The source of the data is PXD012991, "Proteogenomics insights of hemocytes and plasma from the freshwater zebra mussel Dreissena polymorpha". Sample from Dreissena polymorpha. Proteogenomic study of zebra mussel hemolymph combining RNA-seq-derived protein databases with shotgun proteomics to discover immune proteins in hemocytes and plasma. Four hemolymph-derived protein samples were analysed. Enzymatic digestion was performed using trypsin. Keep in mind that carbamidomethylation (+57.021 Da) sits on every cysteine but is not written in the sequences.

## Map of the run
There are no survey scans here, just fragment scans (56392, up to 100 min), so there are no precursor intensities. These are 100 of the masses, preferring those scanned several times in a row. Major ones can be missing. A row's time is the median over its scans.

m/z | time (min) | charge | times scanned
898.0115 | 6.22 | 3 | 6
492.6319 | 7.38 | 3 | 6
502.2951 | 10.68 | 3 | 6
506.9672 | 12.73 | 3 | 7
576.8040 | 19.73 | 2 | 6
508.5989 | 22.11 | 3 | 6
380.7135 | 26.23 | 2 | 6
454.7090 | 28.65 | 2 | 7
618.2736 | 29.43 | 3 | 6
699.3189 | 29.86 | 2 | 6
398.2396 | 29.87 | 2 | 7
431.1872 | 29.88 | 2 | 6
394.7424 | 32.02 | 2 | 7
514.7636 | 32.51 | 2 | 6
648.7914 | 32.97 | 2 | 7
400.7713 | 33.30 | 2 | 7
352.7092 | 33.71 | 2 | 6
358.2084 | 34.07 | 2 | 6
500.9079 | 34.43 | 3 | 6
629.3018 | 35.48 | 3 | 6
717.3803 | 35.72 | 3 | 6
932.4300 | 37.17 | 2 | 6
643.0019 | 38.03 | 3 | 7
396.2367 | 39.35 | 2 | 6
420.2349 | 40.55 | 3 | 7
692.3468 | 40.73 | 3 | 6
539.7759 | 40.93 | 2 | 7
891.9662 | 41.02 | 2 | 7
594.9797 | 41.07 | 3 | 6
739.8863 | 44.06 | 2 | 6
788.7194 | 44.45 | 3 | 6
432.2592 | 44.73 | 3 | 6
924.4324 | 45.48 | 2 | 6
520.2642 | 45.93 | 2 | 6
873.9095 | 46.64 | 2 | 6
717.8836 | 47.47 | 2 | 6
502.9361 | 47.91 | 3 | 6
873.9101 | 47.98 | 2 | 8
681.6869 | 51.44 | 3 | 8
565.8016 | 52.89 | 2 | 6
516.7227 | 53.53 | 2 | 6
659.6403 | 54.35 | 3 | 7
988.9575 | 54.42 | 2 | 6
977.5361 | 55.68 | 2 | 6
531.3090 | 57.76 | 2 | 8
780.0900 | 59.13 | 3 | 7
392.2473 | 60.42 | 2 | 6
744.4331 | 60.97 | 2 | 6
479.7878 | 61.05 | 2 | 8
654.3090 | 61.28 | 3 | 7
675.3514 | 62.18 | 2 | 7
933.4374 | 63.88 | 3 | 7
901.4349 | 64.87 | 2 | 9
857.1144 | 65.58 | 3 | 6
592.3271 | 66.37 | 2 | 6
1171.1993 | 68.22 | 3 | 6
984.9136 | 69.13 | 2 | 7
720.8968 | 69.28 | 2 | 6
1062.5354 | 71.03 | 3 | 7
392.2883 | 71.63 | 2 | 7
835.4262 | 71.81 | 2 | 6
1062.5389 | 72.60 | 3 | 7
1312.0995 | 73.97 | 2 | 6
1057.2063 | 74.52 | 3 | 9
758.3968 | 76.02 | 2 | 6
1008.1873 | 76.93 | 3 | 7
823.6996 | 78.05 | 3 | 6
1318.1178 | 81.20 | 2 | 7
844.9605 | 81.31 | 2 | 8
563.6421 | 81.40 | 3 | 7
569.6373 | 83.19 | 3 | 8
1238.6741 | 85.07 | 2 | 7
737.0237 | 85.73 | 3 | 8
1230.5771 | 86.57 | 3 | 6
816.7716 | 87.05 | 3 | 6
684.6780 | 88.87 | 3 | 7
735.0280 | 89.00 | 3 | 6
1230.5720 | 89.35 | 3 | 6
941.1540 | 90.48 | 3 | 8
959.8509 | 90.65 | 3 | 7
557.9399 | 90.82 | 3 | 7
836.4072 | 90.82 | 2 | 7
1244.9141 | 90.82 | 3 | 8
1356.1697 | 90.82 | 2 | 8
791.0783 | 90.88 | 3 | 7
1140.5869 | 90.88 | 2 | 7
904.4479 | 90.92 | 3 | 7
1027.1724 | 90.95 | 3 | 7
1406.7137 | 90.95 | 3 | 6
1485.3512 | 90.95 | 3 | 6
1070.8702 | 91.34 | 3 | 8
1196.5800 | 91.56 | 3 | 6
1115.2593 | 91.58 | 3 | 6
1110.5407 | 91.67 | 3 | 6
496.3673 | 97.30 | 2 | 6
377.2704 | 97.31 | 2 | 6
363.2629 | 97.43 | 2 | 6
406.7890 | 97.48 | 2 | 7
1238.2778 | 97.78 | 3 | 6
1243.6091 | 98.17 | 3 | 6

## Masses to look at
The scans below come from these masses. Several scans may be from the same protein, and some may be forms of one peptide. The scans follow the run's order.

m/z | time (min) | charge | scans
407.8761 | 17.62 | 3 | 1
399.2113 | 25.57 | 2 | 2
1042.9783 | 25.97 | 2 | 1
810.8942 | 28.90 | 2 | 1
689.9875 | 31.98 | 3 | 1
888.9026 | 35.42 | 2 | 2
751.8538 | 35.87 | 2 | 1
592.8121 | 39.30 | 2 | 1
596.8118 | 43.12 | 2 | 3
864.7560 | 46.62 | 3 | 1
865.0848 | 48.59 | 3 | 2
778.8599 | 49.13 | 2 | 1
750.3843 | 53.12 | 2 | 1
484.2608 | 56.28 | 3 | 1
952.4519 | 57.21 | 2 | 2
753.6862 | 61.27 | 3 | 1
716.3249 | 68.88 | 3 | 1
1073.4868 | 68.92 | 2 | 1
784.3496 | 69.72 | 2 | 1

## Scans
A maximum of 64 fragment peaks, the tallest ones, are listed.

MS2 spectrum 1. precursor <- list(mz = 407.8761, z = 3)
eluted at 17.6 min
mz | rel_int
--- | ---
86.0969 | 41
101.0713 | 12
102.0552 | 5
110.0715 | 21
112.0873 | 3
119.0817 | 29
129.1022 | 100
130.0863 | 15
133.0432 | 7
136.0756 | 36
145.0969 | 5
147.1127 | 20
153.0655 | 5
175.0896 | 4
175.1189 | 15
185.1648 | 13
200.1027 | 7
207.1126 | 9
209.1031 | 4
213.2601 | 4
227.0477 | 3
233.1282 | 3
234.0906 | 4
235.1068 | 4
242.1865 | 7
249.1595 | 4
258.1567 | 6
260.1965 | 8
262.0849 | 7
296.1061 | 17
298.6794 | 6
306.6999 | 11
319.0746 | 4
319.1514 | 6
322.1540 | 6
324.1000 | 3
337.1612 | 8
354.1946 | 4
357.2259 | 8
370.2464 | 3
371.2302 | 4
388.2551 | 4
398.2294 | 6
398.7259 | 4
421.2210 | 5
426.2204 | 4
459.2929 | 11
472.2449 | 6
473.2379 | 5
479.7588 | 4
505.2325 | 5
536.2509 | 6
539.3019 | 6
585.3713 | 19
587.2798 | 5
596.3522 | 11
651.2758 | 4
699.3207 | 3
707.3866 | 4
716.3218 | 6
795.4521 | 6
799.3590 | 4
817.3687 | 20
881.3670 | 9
Best candidate: VIKTEDDVM(ox)R
Estimated confidence: near certain
Assignments:
mz,ion
175.12,y1
322.15,y2
421.22,y3
536.25,y4
651.28,y5
881.37,y7
505.23,y8^2
337.16,y8^3
258.16,y2-64
153.07,y2-17^2
357.23,y3-64
587.28,y5-64
716.32,y6-64
817.37,y7-64
473.24,y8-64^2
185.16,a2
86.10,imm L/I
102.06,imm E
112.09,imm R-17
Looks chimeric with: TCYAQHAQIK, 3+, precursor 407.20. Ions: y1 147.11, y2 260.20, b2 262.08, y3 388.26, y4 459.29, y5 596.35, y7 795.45

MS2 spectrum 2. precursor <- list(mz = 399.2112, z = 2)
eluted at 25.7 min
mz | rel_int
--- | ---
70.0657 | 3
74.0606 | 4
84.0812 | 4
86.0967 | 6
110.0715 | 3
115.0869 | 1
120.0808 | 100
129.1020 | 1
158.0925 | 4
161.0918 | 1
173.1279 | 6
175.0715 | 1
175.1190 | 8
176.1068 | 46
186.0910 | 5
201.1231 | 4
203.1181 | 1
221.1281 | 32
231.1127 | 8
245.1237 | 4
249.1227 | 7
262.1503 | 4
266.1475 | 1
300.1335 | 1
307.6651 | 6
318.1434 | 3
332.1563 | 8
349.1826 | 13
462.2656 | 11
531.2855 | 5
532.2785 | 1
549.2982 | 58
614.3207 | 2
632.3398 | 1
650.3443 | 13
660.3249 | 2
Best candidate: FTSLSSR
Estimated confidence: near certain
Assignments:
mz,ion
175.12,y1
262.15,y2
349.18,y3
462.27,y4
549.30,y5
650.34,y6
249.12,b2
158.09,y1-17
245.12,y2-17
332.16,y3-17
531.29,y5-18
266.15,y5-18^2
632.34,y6-18
231.11,b2-18
318.14,b3-18
221.13,a2
173.13,int(SL-28)
175.07,int(SS)
201.12,int(SL)
74.06,imm T
86.10,imm L/I
120.08,imm F

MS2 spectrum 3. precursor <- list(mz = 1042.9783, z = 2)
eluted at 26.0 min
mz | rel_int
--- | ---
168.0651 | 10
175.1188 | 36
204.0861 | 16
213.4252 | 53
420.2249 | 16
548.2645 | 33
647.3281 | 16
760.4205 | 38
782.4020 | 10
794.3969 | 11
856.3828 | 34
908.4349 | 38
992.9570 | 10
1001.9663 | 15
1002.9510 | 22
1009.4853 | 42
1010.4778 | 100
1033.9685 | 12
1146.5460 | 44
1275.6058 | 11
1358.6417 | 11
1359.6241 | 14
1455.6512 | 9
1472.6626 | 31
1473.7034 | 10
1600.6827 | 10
Best candidate: YKQQNM(ox)EHTNFVNCVR at M+1
Estimated confidence: near certain
Assignments:
mz,ion
175.12,y1
548.26,y4
647.33,y5
794.40,y6
908.43,y7
1009.49,y8
1146.55,y9
420.22,b3
1472.66,y12-64
1010.48,precursor-64^2
1033.97,precursor-17^2

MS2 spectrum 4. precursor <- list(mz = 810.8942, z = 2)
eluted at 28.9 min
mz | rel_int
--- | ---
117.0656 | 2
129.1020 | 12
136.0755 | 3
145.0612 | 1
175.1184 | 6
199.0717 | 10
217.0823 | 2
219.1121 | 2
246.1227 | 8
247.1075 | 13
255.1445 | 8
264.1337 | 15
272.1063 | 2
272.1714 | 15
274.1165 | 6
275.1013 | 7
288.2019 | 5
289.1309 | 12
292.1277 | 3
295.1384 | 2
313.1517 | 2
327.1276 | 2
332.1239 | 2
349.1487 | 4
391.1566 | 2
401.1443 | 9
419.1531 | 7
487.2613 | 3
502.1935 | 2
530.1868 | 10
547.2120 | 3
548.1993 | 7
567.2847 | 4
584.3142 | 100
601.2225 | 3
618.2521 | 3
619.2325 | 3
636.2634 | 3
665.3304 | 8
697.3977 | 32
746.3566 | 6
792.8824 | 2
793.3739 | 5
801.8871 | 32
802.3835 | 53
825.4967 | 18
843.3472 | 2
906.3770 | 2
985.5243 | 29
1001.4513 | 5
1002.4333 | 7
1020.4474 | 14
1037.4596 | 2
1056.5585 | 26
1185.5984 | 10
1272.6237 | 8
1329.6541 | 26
Best candidate: QYGSEACKLPSQPR
Estimated confidence: near certain
Assignments:
mz,ion
175.12,y1
272.17,y2
487.26,y4
584.31,y5
697.40,y6
825.50,y7
985.52,y8
1056.56,y9
1185.60,y10
1272.62,y11
1329.65,y12
665.33,y12^2
292.13,b2
349.15,b3
636.26,b6
1037.46,b9
255.14,y2-17
567.28,y5-17
274.12,b2-18
275.10,b2-17
332.12,b3-17
419.15,b4-17
547.21,b5-18
548.20,b5-17
618.25,b6-18
619.23,b6-17
906.38,b8-18
1020.45,b9-17
264.13,a2
801.89,precursor-18^2
802.38,precursor-17^2
117.07,int(GS-28)
145.06,int(GS)
199.07,int(SE-18)
217.08,int(SE)
289.13,int(CK)
295.14,int(PSQ-18)
313.15,int(PSQ)
136.08,imm Y

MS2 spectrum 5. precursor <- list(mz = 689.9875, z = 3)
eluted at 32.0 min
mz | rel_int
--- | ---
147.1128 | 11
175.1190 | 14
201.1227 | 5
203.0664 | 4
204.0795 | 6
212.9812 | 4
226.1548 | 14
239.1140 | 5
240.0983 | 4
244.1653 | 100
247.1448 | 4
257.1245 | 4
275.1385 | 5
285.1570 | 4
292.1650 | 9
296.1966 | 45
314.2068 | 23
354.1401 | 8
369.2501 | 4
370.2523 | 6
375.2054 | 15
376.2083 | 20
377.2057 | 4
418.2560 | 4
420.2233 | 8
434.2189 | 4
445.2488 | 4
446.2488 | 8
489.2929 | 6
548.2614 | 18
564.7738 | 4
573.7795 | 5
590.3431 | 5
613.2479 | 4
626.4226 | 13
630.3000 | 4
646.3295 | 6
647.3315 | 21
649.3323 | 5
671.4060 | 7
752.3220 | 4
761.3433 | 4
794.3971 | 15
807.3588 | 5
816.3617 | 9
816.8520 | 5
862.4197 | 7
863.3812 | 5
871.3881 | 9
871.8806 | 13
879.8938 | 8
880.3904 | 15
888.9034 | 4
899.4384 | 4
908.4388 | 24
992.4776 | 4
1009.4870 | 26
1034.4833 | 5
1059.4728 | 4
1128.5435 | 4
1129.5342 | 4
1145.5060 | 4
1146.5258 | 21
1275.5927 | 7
Best candidate: YKQQNMEHTNFVNCVR
Estimated confidence: near certain
Assignments:
mz,ion
175.12,y1
434.22,y3
548.26,y4
647.33,y5
794.40,y6
908.44,y7
1009.49,y8
573.78,y9^2
1275.59,y10
888.90,y14^2
292.17,b2
420.22,b3
1059.47,b8
630.30,y5-17
992.48,y8-17
1128.54,y9-18
1129.53,y9-17
564.77,y9-18^2
752.32,y12-17^2
816.36,y13-17^2
879.89,y14-18^2
880.39,y14-17^2
275.14,b2-17
1034.48,precursor^2

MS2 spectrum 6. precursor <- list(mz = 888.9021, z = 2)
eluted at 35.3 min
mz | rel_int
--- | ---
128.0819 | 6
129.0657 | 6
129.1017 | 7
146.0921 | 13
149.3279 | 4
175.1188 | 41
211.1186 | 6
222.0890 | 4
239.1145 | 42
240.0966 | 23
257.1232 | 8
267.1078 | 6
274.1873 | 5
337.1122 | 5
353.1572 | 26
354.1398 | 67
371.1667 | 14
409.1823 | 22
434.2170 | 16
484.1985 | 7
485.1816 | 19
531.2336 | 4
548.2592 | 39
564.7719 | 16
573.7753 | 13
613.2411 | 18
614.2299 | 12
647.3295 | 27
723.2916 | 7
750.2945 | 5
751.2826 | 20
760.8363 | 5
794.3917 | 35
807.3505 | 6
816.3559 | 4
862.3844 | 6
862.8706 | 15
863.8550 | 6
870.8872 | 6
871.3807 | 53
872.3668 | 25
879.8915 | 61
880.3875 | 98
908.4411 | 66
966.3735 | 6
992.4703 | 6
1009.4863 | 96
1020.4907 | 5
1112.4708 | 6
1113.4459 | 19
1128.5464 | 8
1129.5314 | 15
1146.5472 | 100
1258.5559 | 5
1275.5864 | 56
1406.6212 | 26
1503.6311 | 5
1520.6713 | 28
Relative to scan 5, this peptide measures about 291.15 Da lighter. The peaks in common include that scan's y3, y4, y5, y6, y7, y8, y9^2 and y10.
Best candidate: QQNMEHTNFVNCVR
Estimated confidence: near certain
Assignments:
mz,ion
175.12,y1
274.19,y2
434.22,y3
548.26,y4
647.33,y5
794.39,y6
908.44,y7
1009.49,y8
1146.55,y9
573.78,y9^2
1275.59,y10
1406.62,y11
1520.67,y12
760.84,y12^2
257.12,b2
371.17,b3
531.23,y4-17
992.47,y8-17
1128.55,y9-18
1129.53,y9-17
564.77,y9-18^2
1258.56,y10-17
816.36,y13-17^2
239.11,b2-18
240.10,b2-17
353.16,b3-18
354.14,b3-17
484.20,b4-18
485.18,b4-17
613.24,b5-18
614.23,b5-17
750.29,b6-18
751.28,b6-17
966.37,b8-17
1113.45,b9-17
879.89,precursor-18^2
880.39,precursor-17^2
267.11,int(EH)

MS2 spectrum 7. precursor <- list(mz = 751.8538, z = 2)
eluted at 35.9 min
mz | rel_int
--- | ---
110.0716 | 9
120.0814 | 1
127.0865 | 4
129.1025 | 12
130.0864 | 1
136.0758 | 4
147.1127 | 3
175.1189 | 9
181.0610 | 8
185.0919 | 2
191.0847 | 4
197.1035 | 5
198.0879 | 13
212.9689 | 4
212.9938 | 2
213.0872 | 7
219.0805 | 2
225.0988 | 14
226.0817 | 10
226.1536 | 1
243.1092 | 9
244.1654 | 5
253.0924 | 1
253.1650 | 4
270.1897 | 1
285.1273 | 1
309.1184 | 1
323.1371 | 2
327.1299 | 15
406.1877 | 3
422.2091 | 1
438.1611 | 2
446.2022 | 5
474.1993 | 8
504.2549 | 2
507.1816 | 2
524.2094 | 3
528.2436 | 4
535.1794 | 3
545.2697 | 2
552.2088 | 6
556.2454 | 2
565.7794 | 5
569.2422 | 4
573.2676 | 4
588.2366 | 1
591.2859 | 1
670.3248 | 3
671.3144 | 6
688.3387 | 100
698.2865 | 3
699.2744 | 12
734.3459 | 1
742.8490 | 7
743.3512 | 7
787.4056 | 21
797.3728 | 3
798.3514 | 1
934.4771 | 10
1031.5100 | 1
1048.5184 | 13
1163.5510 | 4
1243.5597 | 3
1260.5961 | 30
Best candidate: QNPDNFVPSSNQR
Estimated confidence: near certain
Assignments:
mz,ion
175.12,y1
504.25,y4
591.29,y5
688.34,y6
787.41,y7
934.48,y8
1048.52,y9
1163.55,y10
1260.60,y11
243.11,b2
573.27,y5-18
670.32,y6-18
671.31,y6-17
1243.56,y11-17
225.10,b2-18
226.08,b2-17
323.14,b3-17
438.16,b4-17
552.21,b5-17
698.29,b6-18
699.27,b6-17
798.35,b7-17
742.85,precursor-18^2
743.35,precursor-17^2
185.09,int(PS)
213.09,int(PD)
327.13,int(NPD)
474.20,int(PDNF)
120.08,imm F

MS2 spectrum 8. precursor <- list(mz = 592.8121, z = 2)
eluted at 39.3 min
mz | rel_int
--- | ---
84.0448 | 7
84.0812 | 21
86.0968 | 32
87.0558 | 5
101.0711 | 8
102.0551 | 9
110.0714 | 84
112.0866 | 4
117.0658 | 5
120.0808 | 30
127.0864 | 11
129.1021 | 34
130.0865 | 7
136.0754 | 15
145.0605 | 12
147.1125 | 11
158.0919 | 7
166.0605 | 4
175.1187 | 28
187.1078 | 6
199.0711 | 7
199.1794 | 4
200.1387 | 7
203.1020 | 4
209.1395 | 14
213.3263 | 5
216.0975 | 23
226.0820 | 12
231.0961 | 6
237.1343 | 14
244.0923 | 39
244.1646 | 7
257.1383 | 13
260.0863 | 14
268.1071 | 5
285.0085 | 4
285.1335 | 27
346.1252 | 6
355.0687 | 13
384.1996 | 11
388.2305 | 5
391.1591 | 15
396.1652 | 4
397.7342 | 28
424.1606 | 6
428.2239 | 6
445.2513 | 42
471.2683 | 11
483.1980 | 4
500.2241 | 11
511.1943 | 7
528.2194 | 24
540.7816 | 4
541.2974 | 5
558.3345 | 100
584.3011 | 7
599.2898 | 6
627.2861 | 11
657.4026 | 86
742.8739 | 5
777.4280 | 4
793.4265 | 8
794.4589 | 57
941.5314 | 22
Best candidate: NEFHVLGGGVR
Estimated confidence: near certain
Assignments:
mz,ion
175.12,y1
388.23,y4
445.25,y5
558.33,y6
657.40,y7
794.46,y8
397.73,y8^2
941.53,y9
471.27,y9^2
244.09,b2
391.16,b3
528.22,b4
627.29,b5
158.09,y1-17
428.22,y5-17
777.43,y8-17
226.08,b2-18
511.19,b4-17
87.06,a1
216.10,a2
500.22,a4
599.29,a5
584.30,precursor-17^2
209.14,int(HV-28)
237.13,int(HV)
257.14,int(FH-28)
285.13,int(FH)
384.20,int(FHV)
84.04,imm E-18
86.10,imm L/I
102.06,imm E
110.07,imm H
112.09,imm R-17
120.08,imm F

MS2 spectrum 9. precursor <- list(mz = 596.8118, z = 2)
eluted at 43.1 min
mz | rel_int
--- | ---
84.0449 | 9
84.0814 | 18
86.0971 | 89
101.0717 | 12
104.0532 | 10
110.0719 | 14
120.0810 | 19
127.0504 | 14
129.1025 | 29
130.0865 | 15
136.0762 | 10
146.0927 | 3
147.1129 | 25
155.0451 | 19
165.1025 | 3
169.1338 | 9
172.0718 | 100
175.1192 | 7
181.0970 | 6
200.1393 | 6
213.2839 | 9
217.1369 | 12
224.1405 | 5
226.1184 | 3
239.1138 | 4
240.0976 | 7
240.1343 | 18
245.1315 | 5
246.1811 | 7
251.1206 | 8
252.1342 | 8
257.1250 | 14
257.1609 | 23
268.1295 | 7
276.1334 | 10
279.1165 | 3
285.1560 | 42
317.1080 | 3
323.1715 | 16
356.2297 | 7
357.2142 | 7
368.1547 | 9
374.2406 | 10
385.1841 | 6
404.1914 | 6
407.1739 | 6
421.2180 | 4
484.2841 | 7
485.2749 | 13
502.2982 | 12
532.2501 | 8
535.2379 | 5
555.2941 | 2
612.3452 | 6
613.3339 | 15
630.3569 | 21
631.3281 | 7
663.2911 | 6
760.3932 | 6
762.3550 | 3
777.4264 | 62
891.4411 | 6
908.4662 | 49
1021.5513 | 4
Best candidate: GNIMFQQQVK
Estimated confidence: near certain
Assignments:
mz,ion
147.11,y1
246.18,y2
374.24,y3
502.30,y4
630.36,y5
777.43,y6
908.47,y7
1021.55,y8
172.07,b2
285.16,b3
129.10,y1-18
130.09,y1-17
356.23,y3-18
357.21,y3-17
485.27,y4-17
613.33,y5-17
760.39,y6-17
891.44,y7-17
155.05,b2-17
268.13,b3-17
257.16,a3
217.14,int(IM-28)
245.13,int(IM)
251.12,int(MF-28)
257.13,int(QQ)
276.13,int(FQ)
279.12,int(MF)
385.18,int(QQQ)
404.19,int(FQQ)
407.17,int(MFQ)
532.25,int(FQQQ)
535.24,int(MFQQ)
84.04,imm Q-17
84.08,imm K-17
86.10,imm L/I
101.07,imm Q
104.05,imm M
120.08,imm F

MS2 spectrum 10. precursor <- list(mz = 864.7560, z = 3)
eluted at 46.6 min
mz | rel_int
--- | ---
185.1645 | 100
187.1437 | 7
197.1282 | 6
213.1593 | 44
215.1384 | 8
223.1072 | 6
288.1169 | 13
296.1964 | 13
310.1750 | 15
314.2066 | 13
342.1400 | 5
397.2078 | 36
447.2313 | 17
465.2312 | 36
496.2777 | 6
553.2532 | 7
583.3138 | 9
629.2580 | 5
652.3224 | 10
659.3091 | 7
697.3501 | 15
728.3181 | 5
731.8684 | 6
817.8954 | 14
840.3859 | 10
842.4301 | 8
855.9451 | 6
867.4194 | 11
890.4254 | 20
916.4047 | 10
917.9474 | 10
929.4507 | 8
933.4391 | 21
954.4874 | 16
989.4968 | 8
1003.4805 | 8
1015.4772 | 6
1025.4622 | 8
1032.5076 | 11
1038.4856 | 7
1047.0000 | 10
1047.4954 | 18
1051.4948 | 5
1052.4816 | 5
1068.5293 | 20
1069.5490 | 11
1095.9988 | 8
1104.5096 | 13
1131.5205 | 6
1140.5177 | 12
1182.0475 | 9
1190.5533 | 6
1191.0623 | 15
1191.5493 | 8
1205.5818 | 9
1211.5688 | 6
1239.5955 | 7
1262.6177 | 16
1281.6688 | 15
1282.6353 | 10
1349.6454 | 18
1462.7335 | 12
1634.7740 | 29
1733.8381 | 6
Best candidate: VITADSGNTVGDLSGHNGTVNSVSYK
Estimated confidence: near certain
Assignments:
mz,ion
310.18,y2
397.21,y3
496.28,y4
583.31,y5
697.35,y6
954.49,y9
1068.53,y10
1205.58,y11
1262.62,y12
1349.65,y13
1462.73,y14
731.87,y14^2
1634.77,y16
817.90,y16^2
1733.84,y17
867.42,y17^2
917.95,y18^2
1003.48,y20^2
1047.00,y21^2
1104.51,y22^2
1190.55,y24^2
213.16,b2
314.21,b3
1051.49,y10-17
1038.49,y21-17^2
1096.00,y22-17^2
1131.52,y23-17^2
1182.05,y24-17^2
296.20,b3-18
185.16,a2
187.14,int(IT-28)
197.13,int(IT-18)
215.14,int(IT)
288.12,int(TAD)
1047.50,y21^2 iso1
1191.06,y24^2 iso1

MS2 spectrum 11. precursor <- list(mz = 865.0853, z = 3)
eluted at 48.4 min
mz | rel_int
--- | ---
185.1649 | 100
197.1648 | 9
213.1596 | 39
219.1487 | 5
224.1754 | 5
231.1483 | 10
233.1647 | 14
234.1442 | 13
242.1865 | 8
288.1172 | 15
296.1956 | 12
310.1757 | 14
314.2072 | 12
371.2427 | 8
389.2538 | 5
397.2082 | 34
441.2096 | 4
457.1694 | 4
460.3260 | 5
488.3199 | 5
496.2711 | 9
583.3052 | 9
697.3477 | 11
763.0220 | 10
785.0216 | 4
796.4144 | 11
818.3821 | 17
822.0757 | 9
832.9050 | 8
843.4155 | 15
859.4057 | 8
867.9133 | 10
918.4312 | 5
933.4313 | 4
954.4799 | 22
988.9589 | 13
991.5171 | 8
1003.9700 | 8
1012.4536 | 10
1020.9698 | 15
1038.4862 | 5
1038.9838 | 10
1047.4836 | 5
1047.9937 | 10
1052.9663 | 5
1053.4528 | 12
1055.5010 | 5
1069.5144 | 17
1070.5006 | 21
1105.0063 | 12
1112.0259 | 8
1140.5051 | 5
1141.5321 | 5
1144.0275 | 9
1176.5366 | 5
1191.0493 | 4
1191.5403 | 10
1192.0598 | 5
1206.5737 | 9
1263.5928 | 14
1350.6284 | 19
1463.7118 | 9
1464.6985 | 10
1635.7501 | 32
Against scan 10, this peptide measures about 0.99 Da heavier. The peaks in common include scan 10's b2, b3, y2, y3, y4, y5, y6 and y9. Moved by the same mass: that scan's y10 to 1069.51, y11 to 1206.57, y12 to 1263.59, y13 to 1350.63, y14 to 1463.71.
Best candidate: VITADSGNTVGDLSGHN(deam)GTVNSVSYK
Estimated confidence: near certain
Assignments:
mz,ion
310.18,y2
397.21,y3
496.27,y4
583.31,y5
697.35,y6
796.41,y7
954.48,y9
1069.51,y10
1206.57,y11
1263.59,y12
1350.63,y13
1463.71,y14
1635.75,y16
818.38,y16^2
867.91,y17^2
918.43,y18^2
1003.97,y20^2
1047.48,y21^2
1105.01,y22^2
1140.51,y23^2
1191.05,y24^2
213.16,b2
314.21,b3
859.41,b9
1038.49,y21-18^2
1038.98,y21-17^2
296.20,b3-18
185.16,a2
288.12,int(TAD)
1047.99,y21^2 iso1

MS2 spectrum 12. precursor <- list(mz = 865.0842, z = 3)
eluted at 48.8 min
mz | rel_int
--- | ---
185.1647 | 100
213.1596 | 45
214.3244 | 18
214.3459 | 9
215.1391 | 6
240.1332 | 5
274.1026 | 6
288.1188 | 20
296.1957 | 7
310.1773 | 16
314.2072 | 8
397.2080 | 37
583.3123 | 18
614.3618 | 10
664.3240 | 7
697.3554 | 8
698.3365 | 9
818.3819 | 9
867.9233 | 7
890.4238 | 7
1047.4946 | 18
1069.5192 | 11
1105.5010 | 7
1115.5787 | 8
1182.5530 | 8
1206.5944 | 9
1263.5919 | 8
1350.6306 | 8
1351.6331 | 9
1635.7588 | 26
Same precursor as scan 11 and at about the same time. Recurring here: that scan's y10, y11, y12, y13, y16, y16^2, y17^2 and y21^2.
Best candidate: VITADSGNTVGDLSGHN(deam)GTVNSVSYK
Estimated confidence: toss-up
Could also be: VITADSGNTVGDLSGHNGTVN(deam)SVSYK (toss-up)
The fragments leave the site open.
Assignments (top candidate):
mz,ion
310.18,y2
397.21,y3
583.31,y5
697.36,y6
1069.52,y10
1206.59,y11
1263.59,y12
1350.63,y13
1635.76,y16
818.38,y16^2
867.92,y17^2
1047.49,y21^2
213.16,b2
314.21,b3
240.13,y4-17^2
1182.55,y24-17^2
296.20,b3-18
890.42,b19-18^2
185.16,a2
215.14,int(IT)
274.10,int(ADS)
288.12,int(TAD)
1351.63,y13 iso1

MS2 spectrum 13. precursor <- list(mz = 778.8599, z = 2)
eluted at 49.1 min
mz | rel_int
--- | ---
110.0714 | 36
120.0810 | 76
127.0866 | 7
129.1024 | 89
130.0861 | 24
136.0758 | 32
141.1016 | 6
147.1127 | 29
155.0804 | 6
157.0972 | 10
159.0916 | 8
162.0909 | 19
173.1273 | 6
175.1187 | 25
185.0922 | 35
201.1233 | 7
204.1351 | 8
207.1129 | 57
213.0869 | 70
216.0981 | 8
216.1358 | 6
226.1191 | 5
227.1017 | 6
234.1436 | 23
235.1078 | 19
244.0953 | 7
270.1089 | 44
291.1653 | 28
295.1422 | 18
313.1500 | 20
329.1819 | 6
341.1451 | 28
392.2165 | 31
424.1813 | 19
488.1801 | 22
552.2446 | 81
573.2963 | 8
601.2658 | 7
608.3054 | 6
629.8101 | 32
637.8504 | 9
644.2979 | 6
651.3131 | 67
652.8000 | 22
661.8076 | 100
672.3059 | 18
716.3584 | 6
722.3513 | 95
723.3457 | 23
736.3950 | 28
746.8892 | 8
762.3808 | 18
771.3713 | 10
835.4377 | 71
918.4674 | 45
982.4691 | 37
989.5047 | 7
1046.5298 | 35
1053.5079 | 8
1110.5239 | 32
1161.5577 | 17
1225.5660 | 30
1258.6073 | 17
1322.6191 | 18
Best candidate: FSPDGAM(ox)LAVCTGSK
Estimated confidence: near certain
Assignments:
mz,ion
147.11,y1
234.14,y2
291.17,y3
392.22,y4
552.24,y5
651.31,y6
722.35,y7
835.44,y8
982.47,y9
1053.51,y10
1110.52,y11
1225.57,y12
1322.62,y13
661.81,y13^2
235.11,b2
129.10,y1-18
130.09,y1-17
216.14,y2-18
918.47,y9-64
989.50,y10-64
1046.53,y11-64
1161.56,y12-64
1258.61,y13-64
629.81,y13-64^2
652.80,y13-18^2
771.37,b8-64
207.11,a2
157.10,int(SP-28)
185.09,int(SP)
213.09,int(PD)
244.10,int(DGA)
270.11,int(PDG)
341.15,int(PDGA)
488.18,int(PDGAM(ox))
601.27,int(PDGAM(ox)L)
120.08,imm F

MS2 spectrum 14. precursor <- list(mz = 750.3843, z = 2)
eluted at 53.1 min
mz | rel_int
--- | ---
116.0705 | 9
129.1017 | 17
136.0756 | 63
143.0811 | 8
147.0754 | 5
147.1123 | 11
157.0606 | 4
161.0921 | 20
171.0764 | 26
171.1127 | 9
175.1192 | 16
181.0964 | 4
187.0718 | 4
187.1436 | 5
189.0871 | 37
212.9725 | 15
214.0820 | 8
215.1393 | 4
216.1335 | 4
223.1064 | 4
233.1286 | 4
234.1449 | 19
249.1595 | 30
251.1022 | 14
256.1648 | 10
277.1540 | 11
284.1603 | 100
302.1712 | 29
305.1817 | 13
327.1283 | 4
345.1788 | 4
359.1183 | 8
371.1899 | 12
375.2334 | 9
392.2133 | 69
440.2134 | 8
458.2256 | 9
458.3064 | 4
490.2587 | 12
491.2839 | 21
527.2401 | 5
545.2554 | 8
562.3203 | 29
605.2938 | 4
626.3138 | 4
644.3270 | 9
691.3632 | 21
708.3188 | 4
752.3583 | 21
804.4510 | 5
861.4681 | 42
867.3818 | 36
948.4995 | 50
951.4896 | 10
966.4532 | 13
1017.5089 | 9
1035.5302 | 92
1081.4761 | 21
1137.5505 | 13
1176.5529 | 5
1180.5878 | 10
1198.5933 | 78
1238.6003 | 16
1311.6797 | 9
Best candidate: STIYSSGLEAVSASK
Estimated confidence: near certain
Assignments:
mz,ion
147.11,y1
234.14,y2
305.18,y3
392.21,y4
491.28,y5
562.32,y6
691.36,y7
804.45,y8
861.47,y9
948.50,y10
1035.53,y11
1198.59,y12
1311.68,y13
189.09,b2
302.17,b3
129.10,y1-18
216.13,y2-18
1180.59,y12-18
171.08,b2-18
284.16,b3-18
161.09,a2
171.11,int(GL)
187.14,int(TI-28)
215.14,int(TI)
223.11,int(YS-28)
249.16,int(IY-28)
251.10,int(YS)
277.15,int(IY)
345.18,int(SSGL)
371.19,int(GLEA)
136.08,imm Y

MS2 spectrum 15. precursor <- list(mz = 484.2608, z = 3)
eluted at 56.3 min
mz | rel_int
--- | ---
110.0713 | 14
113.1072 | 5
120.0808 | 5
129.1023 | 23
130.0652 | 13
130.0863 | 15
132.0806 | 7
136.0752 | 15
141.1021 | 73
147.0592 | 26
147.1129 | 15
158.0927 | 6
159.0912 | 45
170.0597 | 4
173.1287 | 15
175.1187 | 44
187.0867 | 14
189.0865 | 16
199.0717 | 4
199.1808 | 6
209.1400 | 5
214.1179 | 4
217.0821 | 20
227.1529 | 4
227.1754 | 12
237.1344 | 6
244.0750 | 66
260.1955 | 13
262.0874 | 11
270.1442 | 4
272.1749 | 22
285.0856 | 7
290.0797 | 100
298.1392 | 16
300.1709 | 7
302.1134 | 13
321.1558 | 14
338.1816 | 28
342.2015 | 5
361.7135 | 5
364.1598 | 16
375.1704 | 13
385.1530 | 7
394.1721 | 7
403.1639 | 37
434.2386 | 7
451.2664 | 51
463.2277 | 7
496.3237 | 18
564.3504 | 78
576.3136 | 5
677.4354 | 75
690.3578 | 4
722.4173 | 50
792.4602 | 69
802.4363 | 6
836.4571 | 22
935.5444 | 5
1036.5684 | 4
Best candidate: IWDTVNPEHVLK
Estimated confidence: near certain
Assignments:
mz,ion
147.11,y1
260.20,y2
496.32,y4
722.42,y6
361.71,y6^2
836.46,y7
935.54,y8
1036.57,y9
576.31,y10^2
300.17,b2
129.10,y1-18
130.09,y1-17
272.17,a2
110.07,imm H
159.09,imm W

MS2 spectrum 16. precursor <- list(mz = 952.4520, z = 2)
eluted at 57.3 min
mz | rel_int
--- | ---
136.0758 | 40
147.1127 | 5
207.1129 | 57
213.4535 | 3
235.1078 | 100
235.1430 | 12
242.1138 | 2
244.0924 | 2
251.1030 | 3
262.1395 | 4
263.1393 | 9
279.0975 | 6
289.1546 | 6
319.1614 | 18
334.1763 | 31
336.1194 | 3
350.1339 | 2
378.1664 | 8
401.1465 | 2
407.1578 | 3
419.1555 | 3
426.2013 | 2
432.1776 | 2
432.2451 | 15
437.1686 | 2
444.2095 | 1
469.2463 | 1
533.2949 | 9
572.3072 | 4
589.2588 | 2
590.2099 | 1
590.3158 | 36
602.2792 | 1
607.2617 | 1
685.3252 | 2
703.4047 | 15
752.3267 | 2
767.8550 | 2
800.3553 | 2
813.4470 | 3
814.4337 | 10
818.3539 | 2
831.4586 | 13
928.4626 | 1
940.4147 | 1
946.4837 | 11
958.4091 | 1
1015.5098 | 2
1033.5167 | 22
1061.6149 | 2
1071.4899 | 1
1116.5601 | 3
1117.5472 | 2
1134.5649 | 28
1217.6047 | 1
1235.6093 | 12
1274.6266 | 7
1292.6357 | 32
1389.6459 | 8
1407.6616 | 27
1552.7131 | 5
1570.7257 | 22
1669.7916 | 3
Best candidate: AYVYDGTTSDQLGTLGDK
Estimated confidence: near certain
Assignments:
mz,ion
147.11,y1
262.14,y2
319.16,y3
432.25,y4
533.29,y5
590.32,y6
703.40,y7
831.46,y8
946.48,y9
1033.52,y10
1134.56,y11
1235.61,y12
1292.64,y13
1407.66,y14
1570.73,y15
1669.79,y16
235.11,b2
334.18,b3
958.41,b9
572.31,y6-18
813.45,y8-18
814.43,y8-17
1015.51,y10-18
1116.56,y11-18
1117.55,y11-17
1217.60,y12-18
1274.63,y13-18
1389.65,y14-18
1552.71,y15-18
752.33,b7-18
207.11,a2
235.14,int(YV-28)
244.09,int(DQ)
251.10,int(YD-28)
263.14,int(YV)
279.10,int(YD)
336.12,int(YDG)
378.17,int(VYD)
426.20,int(YVY)
437.17,int(YDGT)
444.21,int(SDQL)
136.08,imm Y

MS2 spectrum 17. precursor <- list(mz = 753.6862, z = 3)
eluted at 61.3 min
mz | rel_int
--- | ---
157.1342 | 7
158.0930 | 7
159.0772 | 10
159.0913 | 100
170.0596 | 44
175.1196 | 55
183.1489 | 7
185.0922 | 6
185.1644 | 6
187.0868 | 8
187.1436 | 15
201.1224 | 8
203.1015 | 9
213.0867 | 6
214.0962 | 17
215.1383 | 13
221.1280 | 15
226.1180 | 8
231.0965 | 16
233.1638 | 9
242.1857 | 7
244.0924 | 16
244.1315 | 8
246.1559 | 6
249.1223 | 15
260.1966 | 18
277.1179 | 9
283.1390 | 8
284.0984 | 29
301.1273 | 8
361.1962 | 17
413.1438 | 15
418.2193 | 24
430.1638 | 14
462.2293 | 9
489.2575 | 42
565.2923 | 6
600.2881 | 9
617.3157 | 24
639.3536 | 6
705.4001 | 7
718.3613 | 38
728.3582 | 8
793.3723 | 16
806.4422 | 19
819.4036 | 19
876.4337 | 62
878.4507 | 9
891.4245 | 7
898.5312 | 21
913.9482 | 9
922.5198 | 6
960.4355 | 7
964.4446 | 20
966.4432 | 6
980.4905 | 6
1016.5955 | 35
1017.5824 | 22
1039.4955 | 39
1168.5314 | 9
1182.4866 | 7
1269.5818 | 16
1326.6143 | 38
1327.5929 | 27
Best candidate: WNEFLDKGTEYGTTQGAWR
Estimated confidence: near certain
Assignments:
mz,ion
175.12,y1
361.20,y2
489.26,y4
617.32,y5
718.36,y6
819.40,y7
876.43,y8
1039.50,y9
1168.53,y10
1269.58,y11
1326.61,y12
301.13,b2
430.16,b3
158.09,y1-17
600.29,y5-17
284.10,b2-17
413.14,b3-17
159.08,int(GT)
185.09,int(TT-18)
203.10,int(TT)
213.09,int(TE-18)
231.10,int(TE)
244.09,int(NE)
249.12,int(EF-28)
277.12,int(EF)
159.09,imm W

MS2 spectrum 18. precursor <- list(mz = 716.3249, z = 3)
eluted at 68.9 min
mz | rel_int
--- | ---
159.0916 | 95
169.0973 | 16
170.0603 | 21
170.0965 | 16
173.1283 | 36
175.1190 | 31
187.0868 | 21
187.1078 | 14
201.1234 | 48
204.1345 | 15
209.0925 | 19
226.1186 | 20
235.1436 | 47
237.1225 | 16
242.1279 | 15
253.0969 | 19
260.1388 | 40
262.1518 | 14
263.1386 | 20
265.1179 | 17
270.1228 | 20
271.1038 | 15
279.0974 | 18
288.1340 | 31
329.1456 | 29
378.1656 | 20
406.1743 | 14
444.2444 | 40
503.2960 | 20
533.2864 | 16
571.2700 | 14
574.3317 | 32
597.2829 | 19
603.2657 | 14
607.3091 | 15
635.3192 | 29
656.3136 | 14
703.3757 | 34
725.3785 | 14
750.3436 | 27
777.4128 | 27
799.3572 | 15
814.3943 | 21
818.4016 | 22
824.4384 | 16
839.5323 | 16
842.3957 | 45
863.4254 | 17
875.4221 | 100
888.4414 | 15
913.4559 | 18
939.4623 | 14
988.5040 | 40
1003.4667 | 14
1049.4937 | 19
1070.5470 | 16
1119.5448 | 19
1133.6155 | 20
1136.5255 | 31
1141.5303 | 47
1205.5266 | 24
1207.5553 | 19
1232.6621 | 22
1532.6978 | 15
Best candidate: WTYVYDISDDYKQM(ox)FR at M+1
Estimated confidence: very likely
Assignments:
mz,ion
175.12,y1
597.28,y4
725.38,y5
888.44,y6
1003.47,y7
1205.53,y9
603.27,y9^2
288.13,b2
533.29,y4-64
824.44,y6-64
939.46,y7-64
1141.53,y9-64
571.27,y9-64^2
1532.70,y12-64
270.12,b2-18
260.14,a2
378.17,int(VYD)
159.09,imm W

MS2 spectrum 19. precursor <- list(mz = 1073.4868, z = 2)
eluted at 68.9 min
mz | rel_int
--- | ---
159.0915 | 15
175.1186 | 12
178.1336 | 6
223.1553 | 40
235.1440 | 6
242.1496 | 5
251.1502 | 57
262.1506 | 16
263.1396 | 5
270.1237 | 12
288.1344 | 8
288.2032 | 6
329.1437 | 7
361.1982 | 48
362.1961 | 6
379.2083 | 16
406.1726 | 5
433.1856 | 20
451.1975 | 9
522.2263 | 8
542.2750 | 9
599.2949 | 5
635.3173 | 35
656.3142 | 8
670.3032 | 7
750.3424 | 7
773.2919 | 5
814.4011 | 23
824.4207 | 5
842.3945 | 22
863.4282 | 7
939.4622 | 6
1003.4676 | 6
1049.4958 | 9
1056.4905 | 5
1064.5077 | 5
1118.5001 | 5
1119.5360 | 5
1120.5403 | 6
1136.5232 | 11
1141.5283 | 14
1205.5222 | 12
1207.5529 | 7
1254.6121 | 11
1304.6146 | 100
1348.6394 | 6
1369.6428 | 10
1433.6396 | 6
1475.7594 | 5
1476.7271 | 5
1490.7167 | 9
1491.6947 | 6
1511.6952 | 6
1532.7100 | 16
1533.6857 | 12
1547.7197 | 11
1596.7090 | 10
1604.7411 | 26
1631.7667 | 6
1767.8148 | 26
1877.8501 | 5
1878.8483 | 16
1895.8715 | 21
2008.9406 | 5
Best candidate: WTYVYDISDDYKQM(ox)FR
Estimated confidence: very likely
Assignments:
mz,ion
175.12,y1
1003.47,y7
1118.50,y8
1205.52,y9
1433.64,y11
1596.71,y12
288.13,b2
451.20,b3
1141.53,y9-64
1254.61,y10-64
1369.64,y11-64
1532.71,y12-64
1631.77,y13-64
270.12,b2-18
433.19,b3-18
159.09,imm W
Looks chimeric with: HLQYGGWPASGEIDIMESR, 2+, precursor 1073.51. Ions: b2 251.15, y2 262.15, b3 379.21, b4 542.28, b5 599.29, y5 635.32, b6 656.31, y6 750.34, b7 842.39, y7 863.43, y9 1049.50, y10 1136.52, y12 1304.61, b14 1511.70, y14 1547.72, y15 1604.74, y17 1895.87, y18 2008.94

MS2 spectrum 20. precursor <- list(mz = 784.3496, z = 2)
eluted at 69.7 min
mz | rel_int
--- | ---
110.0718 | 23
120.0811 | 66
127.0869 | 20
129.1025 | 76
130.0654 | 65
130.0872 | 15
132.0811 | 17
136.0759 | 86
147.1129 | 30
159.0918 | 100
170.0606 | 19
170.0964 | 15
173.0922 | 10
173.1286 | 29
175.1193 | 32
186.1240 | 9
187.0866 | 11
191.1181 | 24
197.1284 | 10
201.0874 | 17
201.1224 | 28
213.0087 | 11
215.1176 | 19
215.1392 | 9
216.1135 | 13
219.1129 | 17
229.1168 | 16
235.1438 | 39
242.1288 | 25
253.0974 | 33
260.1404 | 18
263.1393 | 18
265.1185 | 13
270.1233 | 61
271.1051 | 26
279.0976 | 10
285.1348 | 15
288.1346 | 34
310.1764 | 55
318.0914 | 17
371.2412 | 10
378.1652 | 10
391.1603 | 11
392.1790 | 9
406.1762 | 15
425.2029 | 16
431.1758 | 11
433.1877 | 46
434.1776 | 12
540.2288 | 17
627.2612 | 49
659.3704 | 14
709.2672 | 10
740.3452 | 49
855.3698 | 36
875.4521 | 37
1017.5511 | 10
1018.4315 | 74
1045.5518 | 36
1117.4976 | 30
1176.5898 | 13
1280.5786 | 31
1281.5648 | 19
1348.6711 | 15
Against scan 19, the neutral mass is about 578.27 Da lighter. Shared peaks include scan 19's b2. Shifted by that mass: that scan's y7 to 425.20 (y3 here), y8 to 540.23 (y4 here), y9 to 627.26 (y5 here), y11 to 855.37 (y7 here), y12 to 1018.43 (y8 here).
Best candidate: WTYVYDISDDYK
Estimated confidence: near certain
Assignments:
mz,ion
147.11,y1
310.18,y2
425.20,y3
540.23,y4
627.26,y5
740.35,y6
855.37,y7
1018.43,y8
1117.50,y9
1280.58,y10
288.13,b2
129.10,y1-18
130.09,y1-17
270.12,b2-18
433.19,b3-18
260.14,a2
173.13,int(IS-28)
201.12,int(IS)
229.12,int(DI)
235.14,int(YV-28)
263.14,int(YV)
265.12,int(TY)
279.10,int(YD)
318.09,int(SDD)
378.17,int(VYD)
392.18,int(YDI)
431.18,int(DISD)
136.08,imm Y
159.09,imm W

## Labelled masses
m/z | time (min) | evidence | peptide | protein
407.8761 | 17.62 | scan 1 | VIKTEDDVM(ox)R | Actin-interacting protein 1 (A0A9D4BL51)
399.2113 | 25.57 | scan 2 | FTSLSSR | Actin-interacting protein 1 (A0A9D4BL51)
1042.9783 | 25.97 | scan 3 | YKQQNM(ox)EHTNFVNCVR at M+1 | Actin-interacting protein 1 (A0A9D4BL51)
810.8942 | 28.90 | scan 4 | QYGSEACKLPSQPR | Actin-interacting protein 1 (A0A9D4BL51)
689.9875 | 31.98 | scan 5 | YKQQNMEHTNFVNCVR | Actin-interacting protein 1 (A0A9D4BL51)
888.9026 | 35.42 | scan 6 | QQNMEHTNFVNCVR | Actin-interacting protein 1 (A0A9D4BL51)
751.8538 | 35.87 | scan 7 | QNPDNFVPSSNQR | Protein kinase C and casein kinase substrate in neurons protein 1 (A0A9D4MJ40)
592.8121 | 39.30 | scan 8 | NEFHVLGGGVR | Actin-interacting protein 1 (A0A9D4BL51)
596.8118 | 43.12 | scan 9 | GNIMFQQQVK | Actin-interacting protein 1 (A0A9D4BL51)
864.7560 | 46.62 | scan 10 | VITADSGNTVGDLSGHNGTVNSVSYK | Actin-interacting protein 1 (A0A9D4BL51)
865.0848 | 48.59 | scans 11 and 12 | VITADSGNTVGDLSGHN(deam)GTVNSVSYK | Actin-interacting protein 1 (A0A9D4BL51)
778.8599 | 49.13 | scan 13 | FSPDGAM(ox)LAVCTGSK | Actin-interacting protein 1 (A0A9D4BL51)
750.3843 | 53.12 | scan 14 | STIYSSGLEAVSASK | Actin-interacting protein 1 (A0A9D4BL51)
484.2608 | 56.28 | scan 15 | IWDTVNPEHVLK | Actin-interacting protein 1 (A0A9D4BL51)
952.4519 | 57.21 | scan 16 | AYVYDGTTSDQLGTLGDK | Actin-interacting protein 1 (A0A9D4BL51)
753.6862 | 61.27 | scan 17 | WNEFLDKGTEYGTTQGAWR | Protein kinase C and casein kinase substrate in neurons protein 1 (A0A9D4MJ40)
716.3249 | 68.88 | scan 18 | WTYVYDISDDYKQM(ox)FR at M+1 | Actin-interacting protein 1 (A0A9D4BL51)
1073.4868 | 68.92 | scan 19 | WTYVYDISDDYKQM(ox)FR | Actin-interacting protein 1 (A0A9D4BL51)
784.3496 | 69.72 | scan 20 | WTYVYDISDDYK | Actin-interacting protein 1 (A0A9D4BL51)

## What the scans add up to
- Scans 1, 2, 3, 4, 5, 6, 8, 9, 10, 11, 12, 13, 14, 15, 16, 18, 19 and 20: 14 peptides of Actin-interacting protein 1 (DPMN_067176, A0A9D4BL51). These scans cover residues 85-107, 131-156, 182-197, 214-231, 336-350, 391-411, 435-444, 482-491, 494-508 and 510-525 of its 607 residues.
- Scans 7 and 17: 2 peptides of Protein kinase C and casein kinase substrate in neurons protein 1 (DPMN_000931, A0A9D4MJ40). These scans cover residues 90-108 and 354-366 of its 505 residues.